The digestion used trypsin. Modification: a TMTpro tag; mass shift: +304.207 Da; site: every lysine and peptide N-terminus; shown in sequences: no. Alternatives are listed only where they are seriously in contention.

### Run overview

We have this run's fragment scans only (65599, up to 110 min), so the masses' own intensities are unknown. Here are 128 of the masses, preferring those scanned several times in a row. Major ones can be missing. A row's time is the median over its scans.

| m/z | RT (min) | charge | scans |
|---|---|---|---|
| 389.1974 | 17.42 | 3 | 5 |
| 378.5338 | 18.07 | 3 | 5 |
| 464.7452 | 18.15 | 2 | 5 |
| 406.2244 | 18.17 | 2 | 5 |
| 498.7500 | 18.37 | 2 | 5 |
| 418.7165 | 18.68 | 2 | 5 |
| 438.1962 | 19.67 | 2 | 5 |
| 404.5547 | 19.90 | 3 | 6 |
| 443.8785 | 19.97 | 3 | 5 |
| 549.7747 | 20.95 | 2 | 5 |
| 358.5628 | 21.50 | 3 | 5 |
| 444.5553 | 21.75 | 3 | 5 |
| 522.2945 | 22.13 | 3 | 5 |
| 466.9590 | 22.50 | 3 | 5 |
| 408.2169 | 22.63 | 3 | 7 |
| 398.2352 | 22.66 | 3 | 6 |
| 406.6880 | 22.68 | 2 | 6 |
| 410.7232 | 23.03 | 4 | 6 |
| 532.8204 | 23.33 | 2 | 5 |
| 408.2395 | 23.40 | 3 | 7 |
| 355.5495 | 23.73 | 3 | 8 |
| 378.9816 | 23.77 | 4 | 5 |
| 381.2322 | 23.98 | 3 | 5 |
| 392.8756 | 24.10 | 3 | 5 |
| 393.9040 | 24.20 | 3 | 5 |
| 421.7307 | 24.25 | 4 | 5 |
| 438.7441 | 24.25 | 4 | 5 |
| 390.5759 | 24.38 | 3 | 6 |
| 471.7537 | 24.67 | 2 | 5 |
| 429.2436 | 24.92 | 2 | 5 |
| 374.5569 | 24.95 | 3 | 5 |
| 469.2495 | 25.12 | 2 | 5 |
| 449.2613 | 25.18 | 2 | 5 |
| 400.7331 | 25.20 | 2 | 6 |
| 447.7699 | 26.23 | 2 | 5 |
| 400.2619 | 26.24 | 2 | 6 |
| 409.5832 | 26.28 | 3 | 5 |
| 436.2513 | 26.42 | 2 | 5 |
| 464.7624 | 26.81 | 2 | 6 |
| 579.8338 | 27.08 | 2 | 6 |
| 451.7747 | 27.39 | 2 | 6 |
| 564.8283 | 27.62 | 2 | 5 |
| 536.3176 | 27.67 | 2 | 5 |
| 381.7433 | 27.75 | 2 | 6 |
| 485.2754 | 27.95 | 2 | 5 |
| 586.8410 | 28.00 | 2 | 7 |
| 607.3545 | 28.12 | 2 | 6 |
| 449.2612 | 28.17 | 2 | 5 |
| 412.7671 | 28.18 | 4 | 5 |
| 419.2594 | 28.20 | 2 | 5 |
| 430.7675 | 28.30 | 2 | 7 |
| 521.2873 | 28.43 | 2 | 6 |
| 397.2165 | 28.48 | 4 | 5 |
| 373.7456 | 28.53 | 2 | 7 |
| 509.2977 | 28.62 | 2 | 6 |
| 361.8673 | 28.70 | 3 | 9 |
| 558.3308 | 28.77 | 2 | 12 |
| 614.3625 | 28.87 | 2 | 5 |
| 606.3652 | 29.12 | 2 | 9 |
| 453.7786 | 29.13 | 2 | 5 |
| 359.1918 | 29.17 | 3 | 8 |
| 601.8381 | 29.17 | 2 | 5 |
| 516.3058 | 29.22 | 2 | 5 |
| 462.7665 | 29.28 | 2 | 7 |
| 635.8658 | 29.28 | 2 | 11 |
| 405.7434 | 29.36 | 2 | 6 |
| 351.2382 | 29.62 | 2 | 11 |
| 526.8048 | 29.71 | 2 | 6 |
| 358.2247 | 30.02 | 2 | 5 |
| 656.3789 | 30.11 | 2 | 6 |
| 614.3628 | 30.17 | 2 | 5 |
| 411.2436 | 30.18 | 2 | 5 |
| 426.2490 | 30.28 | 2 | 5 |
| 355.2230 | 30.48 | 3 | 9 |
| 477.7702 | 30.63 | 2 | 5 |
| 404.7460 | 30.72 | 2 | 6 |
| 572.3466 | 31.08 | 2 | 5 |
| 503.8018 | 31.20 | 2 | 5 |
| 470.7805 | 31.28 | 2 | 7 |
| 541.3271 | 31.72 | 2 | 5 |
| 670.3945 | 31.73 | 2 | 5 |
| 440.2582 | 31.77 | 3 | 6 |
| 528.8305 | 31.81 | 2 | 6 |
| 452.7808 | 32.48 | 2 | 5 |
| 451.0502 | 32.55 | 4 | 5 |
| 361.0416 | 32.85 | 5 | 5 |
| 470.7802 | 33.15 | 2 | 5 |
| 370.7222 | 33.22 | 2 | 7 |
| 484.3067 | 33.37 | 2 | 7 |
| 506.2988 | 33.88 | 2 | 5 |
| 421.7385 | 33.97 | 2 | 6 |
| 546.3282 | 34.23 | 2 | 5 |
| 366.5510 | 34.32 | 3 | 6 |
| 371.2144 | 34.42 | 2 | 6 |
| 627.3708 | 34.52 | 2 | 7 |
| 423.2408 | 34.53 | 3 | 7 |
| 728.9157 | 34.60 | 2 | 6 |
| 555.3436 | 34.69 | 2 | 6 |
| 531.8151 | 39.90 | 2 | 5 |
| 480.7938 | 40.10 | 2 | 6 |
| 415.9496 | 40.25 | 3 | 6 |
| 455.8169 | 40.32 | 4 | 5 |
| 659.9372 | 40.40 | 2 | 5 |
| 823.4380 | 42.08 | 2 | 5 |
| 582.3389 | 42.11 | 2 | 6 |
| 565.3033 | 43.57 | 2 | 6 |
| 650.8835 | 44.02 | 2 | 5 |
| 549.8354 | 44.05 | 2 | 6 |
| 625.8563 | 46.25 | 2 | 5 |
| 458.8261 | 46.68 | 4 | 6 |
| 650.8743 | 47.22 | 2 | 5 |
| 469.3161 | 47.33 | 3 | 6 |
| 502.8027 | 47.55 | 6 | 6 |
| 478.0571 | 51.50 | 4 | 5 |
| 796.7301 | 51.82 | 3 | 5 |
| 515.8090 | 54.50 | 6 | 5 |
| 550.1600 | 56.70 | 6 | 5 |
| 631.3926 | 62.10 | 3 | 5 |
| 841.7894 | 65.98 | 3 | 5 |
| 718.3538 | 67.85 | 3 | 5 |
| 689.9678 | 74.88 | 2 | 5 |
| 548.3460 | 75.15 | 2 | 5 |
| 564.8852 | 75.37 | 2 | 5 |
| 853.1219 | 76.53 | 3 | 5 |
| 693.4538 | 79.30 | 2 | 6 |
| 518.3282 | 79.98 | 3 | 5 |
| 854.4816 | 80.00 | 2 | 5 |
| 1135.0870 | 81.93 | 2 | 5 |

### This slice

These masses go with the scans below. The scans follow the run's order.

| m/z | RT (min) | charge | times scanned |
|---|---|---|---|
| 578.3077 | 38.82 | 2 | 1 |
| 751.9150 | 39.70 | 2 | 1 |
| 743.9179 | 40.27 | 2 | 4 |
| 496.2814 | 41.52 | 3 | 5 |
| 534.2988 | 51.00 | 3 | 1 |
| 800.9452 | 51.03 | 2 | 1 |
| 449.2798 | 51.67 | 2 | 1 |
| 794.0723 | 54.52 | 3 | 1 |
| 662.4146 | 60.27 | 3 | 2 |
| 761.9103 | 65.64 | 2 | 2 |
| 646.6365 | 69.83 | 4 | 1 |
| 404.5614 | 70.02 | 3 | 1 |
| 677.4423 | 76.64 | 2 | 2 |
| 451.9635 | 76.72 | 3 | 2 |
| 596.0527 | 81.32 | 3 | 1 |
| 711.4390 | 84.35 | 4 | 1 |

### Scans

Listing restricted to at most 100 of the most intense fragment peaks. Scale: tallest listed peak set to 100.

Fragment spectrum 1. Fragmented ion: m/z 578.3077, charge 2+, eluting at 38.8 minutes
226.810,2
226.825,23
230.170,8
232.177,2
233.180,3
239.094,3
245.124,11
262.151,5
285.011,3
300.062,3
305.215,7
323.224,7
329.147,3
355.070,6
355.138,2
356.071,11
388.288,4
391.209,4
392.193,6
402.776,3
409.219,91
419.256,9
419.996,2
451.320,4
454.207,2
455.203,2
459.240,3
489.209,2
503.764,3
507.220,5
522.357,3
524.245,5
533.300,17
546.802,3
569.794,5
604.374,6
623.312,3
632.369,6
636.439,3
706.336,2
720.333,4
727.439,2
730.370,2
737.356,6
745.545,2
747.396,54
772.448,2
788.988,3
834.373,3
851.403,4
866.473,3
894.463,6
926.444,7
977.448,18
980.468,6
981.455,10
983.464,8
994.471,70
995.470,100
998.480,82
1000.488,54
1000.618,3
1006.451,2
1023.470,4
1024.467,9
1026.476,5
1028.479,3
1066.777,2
Interpreted peaks: {"y2-NH3": 245.124, "y2": 262.151, "whole tag": 305.215, "internal NVD": 329.147, "y3-H2O": 391.209, "y3-NH3": 392.193, "y3": 409.219, "b1": 419.256, "y4-NH3": 507.220, "y4": 524.245, "b2": 533.300, "parent-NH3++": 569.794, "a3": 604.374, "y5": 623.312, "b3": 632.369, "y6-NH3": 720.333, "b4-NH3": 730.370, "y6": 737.356, "b4": 747.396, "a5": 866.473, "b5": 894.463}
Rank 1: NNVDFSR - 99%

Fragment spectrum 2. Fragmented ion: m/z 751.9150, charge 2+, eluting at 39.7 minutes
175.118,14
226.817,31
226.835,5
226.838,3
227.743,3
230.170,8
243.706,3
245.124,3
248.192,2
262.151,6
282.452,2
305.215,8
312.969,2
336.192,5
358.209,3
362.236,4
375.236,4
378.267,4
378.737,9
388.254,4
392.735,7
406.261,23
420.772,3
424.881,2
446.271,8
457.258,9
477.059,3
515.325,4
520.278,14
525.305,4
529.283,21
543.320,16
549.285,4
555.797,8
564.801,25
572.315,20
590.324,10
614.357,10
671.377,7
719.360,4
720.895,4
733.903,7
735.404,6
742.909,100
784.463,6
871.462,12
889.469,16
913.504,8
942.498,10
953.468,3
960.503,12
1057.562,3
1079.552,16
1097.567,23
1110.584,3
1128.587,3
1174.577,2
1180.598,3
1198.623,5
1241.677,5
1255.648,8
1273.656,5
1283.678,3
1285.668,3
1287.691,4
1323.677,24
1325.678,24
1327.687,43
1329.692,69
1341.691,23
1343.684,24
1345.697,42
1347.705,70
Interpreted peaks: no ion series assigned
Rank 1: no peptide assigned

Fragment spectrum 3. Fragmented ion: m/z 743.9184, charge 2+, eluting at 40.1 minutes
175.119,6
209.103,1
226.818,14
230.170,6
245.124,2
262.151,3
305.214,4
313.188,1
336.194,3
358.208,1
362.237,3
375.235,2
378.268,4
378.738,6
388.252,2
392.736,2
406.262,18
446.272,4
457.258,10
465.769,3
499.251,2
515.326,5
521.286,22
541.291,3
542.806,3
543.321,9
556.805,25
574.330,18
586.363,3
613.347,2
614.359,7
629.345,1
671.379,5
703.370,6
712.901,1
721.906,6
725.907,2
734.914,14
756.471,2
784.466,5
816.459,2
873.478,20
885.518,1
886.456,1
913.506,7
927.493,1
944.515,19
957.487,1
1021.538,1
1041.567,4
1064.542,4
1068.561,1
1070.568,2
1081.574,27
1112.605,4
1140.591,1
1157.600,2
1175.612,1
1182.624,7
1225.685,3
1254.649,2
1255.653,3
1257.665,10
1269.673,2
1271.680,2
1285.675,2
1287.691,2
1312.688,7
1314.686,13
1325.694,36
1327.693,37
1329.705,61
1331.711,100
Interpreted peaks: {"y1": 175.119, "internal HA": 209.103, "y2-NH3": 245.124, "y2": 262.151, "whole tag": 305.214, "internal QAI": 313.188, "y3-NH3": 358.208, "y3": 375.235, "a1": 378.268, "b5++": 392.736, "b1": 406.262, "y4": 446.272, "b6++": 457.258, "a2": 515.326, "b7++": 521.286, "y10++": 541.291, "b2": 543.321, "b8++": 556.805, "y5": 574.330, "a3": 586.363, "b9++": 613.347, "b3": 614.359, "b4": 671.379, "y6": 703.370, "parent-H2O++": 734.914, "a5": 756.471, "b5": 784.466, "y7": 816.459, "y8": 873.478, "b6": 913.506, "y9-NH3": 927.493, "y9": 944.515, "b7": 1041.567, "y10-NH3": 1064.542, "y10": 1081.574, "b8": 1112.605, "b9": 1225.685}
Rank 1: THAGIEQAISR - 99%

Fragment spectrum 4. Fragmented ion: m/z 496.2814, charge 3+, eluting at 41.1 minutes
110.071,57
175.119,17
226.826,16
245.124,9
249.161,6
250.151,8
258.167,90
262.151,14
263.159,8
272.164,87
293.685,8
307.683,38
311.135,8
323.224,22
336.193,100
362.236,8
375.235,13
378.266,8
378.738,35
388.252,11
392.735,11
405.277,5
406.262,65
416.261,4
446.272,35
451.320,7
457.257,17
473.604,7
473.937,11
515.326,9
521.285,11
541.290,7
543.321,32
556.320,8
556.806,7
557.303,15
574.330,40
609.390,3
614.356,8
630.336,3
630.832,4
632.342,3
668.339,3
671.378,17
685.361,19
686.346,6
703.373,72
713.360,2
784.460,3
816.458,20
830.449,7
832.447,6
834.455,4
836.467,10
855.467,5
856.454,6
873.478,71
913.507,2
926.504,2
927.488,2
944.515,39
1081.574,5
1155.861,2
The same neutral mass as scan 3, in a different charge state. Recurring here: scan 3's y4, y5, y6, y7, y8, y9, y10 and y10++.
Interpreted peaks: {"imm H": 110.071, "y1": 175.119, "y2-NH3": 245.124, "y2": 262.151, "b2-H2O++": 263.159, "b2++": 272.164, "b3++": 307.683, "b4++": 336.193, "y3": 375.235, "a1": 378.266, "b5++": 392.735, "b1": 406.262, "y4": 446.272, "b6++": 457.257, "a2": 515.326, "b7++": 521.285, "y10++": 541.290, "b2": 543.321, "y5-H2O": 556.320, "b8++": 556.806, "y5-NH3": 557.303, "y5": 574.330, "b3": 614.356, "b4": 671.378, "y6-H2O": 685.361, "y6-NH3": 686.346, "y6": 703.373, "b5": 784.460, "y7": 816.458, "y8-H2O": 855.467, "y8-NH3": 856.454, "y8": 873.478, "b6": 913.507, "y9-H2O": 926.504, "y9-NH3": 927.488, "y9": 944.515, "y10": 1081.574}
Rank 1: THAGIEQAISR - 99%

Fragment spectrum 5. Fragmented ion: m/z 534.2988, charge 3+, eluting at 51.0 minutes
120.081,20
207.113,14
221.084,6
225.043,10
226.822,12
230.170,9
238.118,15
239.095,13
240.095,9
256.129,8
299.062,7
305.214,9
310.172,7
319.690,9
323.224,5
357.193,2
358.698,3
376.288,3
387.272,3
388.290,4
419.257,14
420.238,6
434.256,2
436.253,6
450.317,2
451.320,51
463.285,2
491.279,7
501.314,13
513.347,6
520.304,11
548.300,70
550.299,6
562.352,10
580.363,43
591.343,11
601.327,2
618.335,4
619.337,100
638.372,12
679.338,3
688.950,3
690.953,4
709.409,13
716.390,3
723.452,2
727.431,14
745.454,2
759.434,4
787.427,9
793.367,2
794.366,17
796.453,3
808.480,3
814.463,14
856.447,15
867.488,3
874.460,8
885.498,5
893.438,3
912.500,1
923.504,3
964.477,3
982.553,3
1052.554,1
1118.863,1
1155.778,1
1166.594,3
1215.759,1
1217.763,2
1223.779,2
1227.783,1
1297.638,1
Interpreted peaks: {"imm F": 120.081, "internal PAS-H2O": 238.118, "internal PAS": 256.129, "whole tag": 305.214, "b1": 419.257, "y1": 451.320, "a2": 520.304, "b2": 548.300, "y2-H2O": 562.352, "y2": 580.363, "a3": 591.343, "b3-H2O": 601.327, "b3": 619.337, "b4": 716.390, "y3": 727.431, "a5": 759.434, "b5": 787.427, "y4-H2O": 796.453, "y4": 814.463, "b6-H2O": 856.447, "y5-H2O": 867.488, "b6": 874.460, "y5": 885.498, "y6": 982.553}
Rank 1: NEAPASFEK - 99%
Likely interfering peptide: MNEDVAHNVLR (3+, m/z 534.62): y3 387.272, y4 501.314, b2 550.299, y5 638.372, b3 679.338, y6 709.409, b4 794.366, y7 808.480, b5 893.438, y8 923.504, b6 964.477, y9 1052.554, y10 1166.594

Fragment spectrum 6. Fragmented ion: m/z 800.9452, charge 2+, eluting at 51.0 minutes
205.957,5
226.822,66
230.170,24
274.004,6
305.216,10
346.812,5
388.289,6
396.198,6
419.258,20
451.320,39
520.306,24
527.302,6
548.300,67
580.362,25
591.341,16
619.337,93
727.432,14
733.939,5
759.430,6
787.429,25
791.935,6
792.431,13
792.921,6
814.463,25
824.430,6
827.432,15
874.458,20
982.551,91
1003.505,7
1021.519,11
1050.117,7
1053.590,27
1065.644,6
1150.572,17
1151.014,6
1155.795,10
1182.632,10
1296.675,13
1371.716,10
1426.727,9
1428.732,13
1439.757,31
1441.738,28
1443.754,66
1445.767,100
Same neutral mass as scan 5, at another charge and at about the same time. Shared peaks include scan 5's b3, b5, b6, y1, y2, y3, y4 and y6.
Interpreted peaks: {"whole tag": 305.216, "b1": 419.258, "y1": 451.320, "a2": 520.306, "y7++": 527.302, "b2": 548.300, "y2": 580.362, "a3": 591.341, "b3": 619.337, "y3": 727.432, "a5": 759.430, "b5": 787.429, "parent-H2O++": 791.935, "parent-NH3++": 792.431, "y4": 814.463, "b6": 874.458, "y6": 982.551, "b7": 1021.519, "y7": 1053.590, "b8": 1150.572, "y8": 1182.632}
Rank 1: NEAPASFEK - 99%

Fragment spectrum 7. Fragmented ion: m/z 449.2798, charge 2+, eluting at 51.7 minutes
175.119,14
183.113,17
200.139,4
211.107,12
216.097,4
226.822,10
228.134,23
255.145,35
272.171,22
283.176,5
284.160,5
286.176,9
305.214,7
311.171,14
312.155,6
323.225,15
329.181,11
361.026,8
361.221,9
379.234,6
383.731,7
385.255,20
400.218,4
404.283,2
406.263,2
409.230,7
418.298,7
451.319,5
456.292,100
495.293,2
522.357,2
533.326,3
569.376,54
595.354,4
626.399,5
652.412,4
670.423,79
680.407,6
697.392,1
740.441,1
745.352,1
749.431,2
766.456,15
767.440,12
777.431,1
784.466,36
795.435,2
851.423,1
Interpreted peaks: no ion series assigned
Rank 1: no reliable match

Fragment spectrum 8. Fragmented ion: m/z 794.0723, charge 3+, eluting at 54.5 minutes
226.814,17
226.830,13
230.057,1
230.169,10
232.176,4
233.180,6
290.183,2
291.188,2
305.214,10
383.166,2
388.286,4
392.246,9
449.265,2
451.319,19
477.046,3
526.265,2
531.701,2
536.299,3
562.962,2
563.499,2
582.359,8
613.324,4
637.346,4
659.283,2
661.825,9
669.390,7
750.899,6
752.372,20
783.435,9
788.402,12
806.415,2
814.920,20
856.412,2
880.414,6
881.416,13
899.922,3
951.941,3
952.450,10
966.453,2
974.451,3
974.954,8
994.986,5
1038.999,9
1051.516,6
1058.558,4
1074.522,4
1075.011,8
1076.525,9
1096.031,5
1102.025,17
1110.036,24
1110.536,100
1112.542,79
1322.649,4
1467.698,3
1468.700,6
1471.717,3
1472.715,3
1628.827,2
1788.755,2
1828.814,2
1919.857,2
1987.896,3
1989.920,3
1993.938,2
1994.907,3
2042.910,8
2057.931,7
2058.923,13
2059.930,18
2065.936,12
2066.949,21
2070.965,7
Interpreted peaks: {"whole tag": 305.214, "b1": 392.246, "b2": 449.265, "y1": 451.319, "b3": 536.299, "y2": 582.359, "b4": 637.346, "b10++": 661.825, "y3": 669.390, "b5": 752.372, "y4": 783.435, "parent-NH3+++": 788.402, "y11-NH3++": 806.415, "y11++": 814.920, "b13++": 856.412, "b6": 881.416, "b14++": 899.922, "b7": 952.450, "y15++": 994.986, "b8": 1051.516, "y6": 1058.558, "b10": 1322.649, "y11": 1628.827}
Rank 1: SGSTDQ[Deamidated]AVRDQFNSMK - 99%

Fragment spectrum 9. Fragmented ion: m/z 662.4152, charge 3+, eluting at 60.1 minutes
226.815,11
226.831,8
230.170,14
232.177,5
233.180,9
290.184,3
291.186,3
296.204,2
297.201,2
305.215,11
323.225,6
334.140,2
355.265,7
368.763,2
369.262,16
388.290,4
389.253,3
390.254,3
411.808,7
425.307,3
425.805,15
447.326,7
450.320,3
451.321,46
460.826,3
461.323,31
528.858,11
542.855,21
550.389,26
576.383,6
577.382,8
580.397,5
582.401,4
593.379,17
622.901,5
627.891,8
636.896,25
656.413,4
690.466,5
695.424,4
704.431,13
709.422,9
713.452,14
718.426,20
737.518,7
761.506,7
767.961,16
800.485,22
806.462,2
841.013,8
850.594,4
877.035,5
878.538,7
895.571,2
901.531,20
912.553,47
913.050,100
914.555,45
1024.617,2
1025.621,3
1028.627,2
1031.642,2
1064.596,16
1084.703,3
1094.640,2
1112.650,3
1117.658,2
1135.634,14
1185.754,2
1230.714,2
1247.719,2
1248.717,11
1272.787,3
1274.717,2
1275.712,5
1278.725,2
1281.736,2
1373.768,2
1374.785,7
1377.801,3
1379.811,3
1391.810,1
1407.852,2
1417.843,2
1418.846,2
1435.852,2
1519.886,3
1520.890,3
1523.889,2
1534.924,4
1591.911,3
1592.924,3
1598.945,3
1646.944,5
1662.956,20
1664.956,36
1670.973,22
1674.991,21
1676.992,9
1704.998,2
Interpreted peaks: {"whole tag": 305.215, "b1++": 369.262, "b2++": 425.805, "y1": 451.321, "b3++": 461.323, "b4++": 542.855, "y2": 550.389, "b5++": 593.379, "b6-H2O++": 627.891, "b6++": 636.896, "parent-H2O+++": 656.413, "b7-H2O++": 709.422, "y3": 713.452, "b7++": 718.426, "b1": 737.518, "b8++": 767.961, "y4": 800.485, "y5": 901.531, "y6": 1064.596, "b4": 1084.703, "y7": 1135.634, "b5": 1185.754, "y8-H2O": 1230.714, "y8": 1248.717, "b6": 1272.787, "a7": 1407.852, "b7-H2O": 1417.843, "b7-H2O isotope": 1418.846, "b7": 1435.852, "b8": 1534.924}
Rank 1: KIAYTSYVK - 99%

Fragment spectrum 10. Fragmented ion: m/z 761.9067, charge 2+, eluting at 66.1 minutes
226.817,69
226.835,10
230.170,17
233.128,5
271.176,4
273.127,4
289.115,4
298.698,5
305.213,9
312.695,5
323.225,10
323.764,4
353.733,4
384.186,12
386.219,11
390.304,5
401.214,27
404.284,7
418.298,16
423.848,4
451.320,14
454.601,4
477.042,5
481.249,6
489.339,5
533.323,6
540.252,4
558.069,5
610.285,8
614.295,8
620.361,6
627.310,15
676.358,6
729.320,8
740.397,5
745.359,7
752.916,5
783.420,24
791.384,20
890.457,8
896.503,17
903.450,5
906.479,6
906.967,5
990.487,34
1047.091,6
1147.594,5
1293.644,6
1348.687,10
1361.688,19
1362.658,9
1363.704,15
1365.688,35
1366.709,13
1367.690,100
Interpreted peaks: {"whole tag": 305.213, "y3-NH3": 384.186, "a1": 390.304, "y3": 401.214, "b1": 418.298, "b2": 533.323, "y5-NH3": 610.285, "b3": 620.361, "y5": 627.310, "y6": 740.397, "b4": 783.420, "b5": 896.503, "y7": 903.450, "y8": 990.487, "b9": 1348.687}
Rank 1: LDSYIPEPER - 99%

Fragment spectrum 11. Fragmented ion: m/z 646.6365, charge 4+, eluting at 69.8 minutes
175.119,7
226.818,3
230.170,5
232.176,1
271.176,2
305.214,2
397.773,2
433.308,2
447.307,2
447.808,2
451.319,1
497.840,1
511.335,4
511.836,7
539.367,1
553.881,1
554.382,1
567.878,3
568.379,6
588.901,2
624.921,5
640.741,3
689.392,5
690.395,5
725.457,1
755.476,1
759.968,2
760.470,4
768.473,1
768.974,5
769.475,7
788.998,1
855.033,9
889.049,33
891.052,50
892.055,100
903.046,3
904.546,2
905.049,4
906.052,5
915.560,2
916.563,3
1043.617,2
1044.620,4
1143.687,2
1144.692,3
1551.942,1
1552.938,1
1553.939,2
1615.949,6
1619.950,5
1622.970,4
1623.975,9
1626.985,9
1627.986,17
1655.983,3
Interpreted peaks: no ion series assigned
Rank 1: unassigned

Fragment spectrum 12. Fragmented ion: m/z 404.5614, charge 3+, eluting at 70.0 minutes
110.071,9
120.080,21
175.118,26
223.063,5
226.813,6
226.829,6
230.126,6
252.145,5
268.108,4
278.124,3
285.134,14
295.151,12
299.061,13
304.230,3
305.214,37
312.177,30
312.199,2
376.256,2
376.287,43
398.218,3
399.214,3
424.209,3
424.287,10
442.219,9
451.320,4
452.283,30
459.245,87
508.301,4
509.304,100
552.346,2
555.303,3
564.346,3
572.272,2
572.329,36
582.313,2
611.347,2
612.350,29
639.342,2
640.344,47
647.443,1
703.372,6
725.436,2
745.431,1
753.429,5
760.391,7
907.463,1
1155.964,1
Interpreted peaks: {"imm H": 110.071, "imm F": 120.080, "y1": 175.118, "y3++": 230.126, "internal FH": 285.134, "y2-NH3": 295.151, "whole tag": 305.214, "y2": 312.177, "internal IFH": 398.218, "a1": 424.287, "y3-NH3": 442.219, "b1": 452.283, "y3": 459.245, "b2": 509.304, "y4-NH3": 555.303, "y4": 572.329, "a3": 612.350, "b3": 640.344, "y5": 703.372, "a4": 725.436, "b4": 753.429, "y6": 760.391}
Rank 1: FGMIFHR - 99%

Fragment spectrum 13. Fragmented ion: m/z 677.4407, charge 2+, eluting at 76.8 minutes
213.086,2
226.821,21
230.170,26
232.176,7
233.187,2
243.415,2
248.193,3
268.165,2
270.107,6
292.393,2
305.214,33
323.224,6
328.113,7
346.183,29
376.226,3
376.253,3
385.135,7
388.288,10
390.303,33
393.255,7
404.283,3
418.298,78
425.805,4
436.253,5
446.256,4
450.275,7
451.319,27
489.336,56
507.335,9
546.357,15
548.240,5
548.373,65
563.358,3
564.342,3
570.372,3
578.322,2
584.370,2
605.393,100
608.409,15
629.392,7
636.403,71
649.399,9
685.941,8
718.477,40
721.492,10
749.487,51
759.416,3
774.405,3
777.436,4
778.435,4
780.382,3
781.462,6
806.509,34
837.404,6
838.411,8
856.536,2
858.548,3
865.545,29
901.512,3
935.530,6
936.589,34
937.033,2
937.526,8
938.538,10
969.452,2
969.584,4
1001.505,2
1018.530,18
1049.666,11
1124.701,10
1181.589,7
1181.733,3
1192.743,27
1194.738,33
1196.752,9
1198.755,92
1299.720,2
Interpreted peaks: {"internal LGP": 268.165, "whole tag": 305.214, "a1": 390.303, "b1": 418.298, "y1": 451.319, "b2": 489.336, "y2": 548.373, "y3": 605.393, "a3": 608.409, "b3": 636.403, "y4": 718.477, "a4": 721.492, "b4": 749.487, "b5": 806.509, "y5": 865.545, "y6": 936.589}
Rank 1: IAFLGPK - 99%

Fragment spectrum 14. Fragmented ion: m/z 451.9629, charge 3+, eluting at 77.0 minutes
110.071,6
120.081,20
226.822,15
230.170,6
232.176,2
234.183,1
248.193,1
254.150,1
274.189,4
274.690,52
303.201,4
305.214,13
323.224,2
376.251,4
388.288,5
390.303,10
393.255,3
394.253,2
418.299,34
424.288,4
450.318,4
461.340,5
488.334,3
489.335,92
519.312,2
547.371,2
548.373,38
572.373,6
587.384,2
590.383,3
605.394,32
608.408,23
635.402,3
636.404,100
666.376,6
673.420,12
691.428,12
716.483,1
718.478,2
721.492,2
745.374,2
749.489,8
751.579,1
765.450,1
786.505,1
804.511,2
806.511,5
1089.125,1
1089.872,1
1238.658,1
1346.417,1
The same neutral mass as scan 13, in a different charge state and at about the same time. The peaks in common include scan 13's b1, b2, b3, b4, b5, y2, y3 and y4.
Interpreted peaks: {"imm F": 120.081, "y2++": 274.690, "y3++": 303.201, "whole tag": 305.214, "a1": 390.303, "b1": 418.299, "a2": 461.340, "b2": 489.335, "y2": 548.373, "y3-H2O": 587.384, "y3": 605.394, "a3": 608.408, "b3": 636.404, "y4": 718.478, "a4": 721.492, "b4": 749.489, "b5": 806.511}
Rank 1: IAFLGPK - 95%

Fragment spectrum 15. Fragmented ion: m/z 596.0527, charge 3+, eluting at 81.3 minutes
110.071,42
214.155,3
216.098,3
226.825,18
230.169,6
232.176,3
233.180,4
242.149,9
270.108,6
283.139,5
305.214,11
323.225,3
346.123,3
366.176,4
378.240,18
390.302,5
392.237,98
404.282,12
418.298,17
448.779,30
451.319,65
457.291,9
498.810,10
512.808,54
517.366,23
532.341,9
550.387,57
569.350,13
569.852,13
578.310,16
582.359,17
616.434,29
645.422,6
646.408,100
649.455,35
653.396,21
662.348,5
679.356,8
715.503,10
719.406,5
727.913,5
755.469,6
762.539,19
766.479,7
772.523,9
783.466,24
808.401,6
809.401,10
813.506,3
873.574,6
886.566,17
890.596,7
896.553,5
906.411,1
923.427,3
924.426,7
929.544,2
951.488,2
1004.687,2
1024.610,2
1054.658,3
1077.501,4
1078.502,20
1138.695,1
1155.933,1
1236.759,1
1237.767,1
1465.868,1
Interpreted peaks: {"imm H": 110.071, "internal LQ-CO": 214.155, "internal LQ": 242.149, "whole tag": 305.214, "internal IDH": 366.176, "a1": 390.302, "b4++": 392.237, "b1": 418.298, "b5++": 448.779, "y1": 451.319, "b6++": 512.808, "y2": 550.387, "b7++": 569.350, "b7++ isotope": 569.852, "b3": 646.408, "y3": 649.455, "a4": 755.469, "y4": 762.539, "b4": 783.466, "y5-NH3": 873.574, "y5": 890.596, "b5": 896.553, "b6": 1024.610, "b8": 1236.759, "y8-H2O": 1237.767}
Rank 1: LIDHLQLVVK - 50%; LIDHIQLVVK - 50%
Likely interfering peptide: VLVVGNPANTNAYIAMK (4+, m/z 596.60): b2 517.366, y2 582.359, b3 616.434, y3 653.396, b4 715.503, y4 766.479, b5 772.523, b6 886.566, y5 929.544, b8 1054.658

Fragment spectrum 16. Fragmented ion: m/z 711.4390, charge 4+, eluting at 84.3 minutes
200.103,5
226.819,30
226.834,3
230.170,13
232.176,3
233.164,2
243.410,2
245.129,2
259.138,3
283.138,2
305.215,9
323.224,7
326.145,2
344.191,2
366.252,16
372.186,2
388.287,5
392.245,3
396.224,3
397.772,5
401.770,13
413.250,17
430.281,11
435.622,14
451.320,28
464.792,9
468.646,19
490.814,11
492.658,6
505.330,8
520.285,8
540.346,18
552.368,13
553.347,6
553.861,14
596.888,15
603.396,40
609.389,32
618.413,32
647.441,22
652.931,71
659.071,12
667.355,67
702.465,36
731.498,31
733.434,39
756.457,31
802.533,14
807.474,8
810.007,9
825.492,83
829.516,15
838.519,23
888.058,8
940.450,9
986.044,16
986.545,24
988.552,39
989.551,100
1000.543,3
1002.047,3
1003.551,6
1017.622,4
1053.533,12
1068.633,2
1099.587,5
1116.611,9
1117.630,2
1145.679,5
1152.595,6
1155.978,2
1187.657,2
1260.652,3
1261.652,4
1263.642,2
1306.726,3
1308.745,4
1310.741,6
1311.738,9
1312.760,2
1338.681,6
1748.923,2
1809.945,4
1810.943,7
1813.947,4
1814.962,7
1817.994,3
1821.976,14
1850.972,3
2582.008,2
Interpreted peaks: {"internal GAA": 200.103, "whole tag": 305.215, "internal SGVQ": 372.186, "y1": 451.320, "y2": 552.368, "b6++": 553.861, "b7++": 603.396, "y3": 609.389, "b8++": 652.931, "b9++": 702.465, "y4": 756.457, "b12++": 810.007, "b13-H2O++": 829.516, "b13++": 838.519, "b14++": 888.058, "y19-NH3++": 988.552, "y7": 1068.633}
Rank 1: KLGAAGVVVAGSGVQAIFGTK - 99%

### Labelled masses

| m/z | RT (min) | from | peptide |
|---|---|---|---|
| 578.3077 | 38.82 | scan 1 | NNVDFSR |
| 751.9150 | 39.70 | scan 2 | unlabelled |
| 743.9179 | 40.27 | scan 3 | THAGIEQAISR |
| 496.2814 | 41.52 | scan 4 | THAGIEQAISR |
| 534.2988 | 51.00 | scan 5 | NEAPASFEK |
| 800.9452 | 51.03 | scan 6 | NEAPASFEK |
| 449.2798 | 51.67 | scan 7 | unlabelled |
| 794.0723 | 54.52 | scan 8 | SGSTDQ[Deamidated]AVRDQFNSMK |
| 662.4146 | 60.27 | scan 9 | KIAYTSYVK |
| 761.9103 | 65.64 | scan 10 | LDSYIPEPER |
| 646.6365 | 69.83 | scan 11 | unlabelled |
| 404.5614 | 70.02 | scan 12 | FGMIFHR |
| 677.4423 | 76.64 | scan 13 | IAFLGPK |
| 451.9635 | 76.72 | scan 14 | IAFLGPK |
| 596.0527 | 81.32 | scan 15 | LIDHLQLVVK (I or L uncertain) |
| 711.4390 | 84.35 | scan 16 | KLGAAGVVVAGSGVQAIFGTK |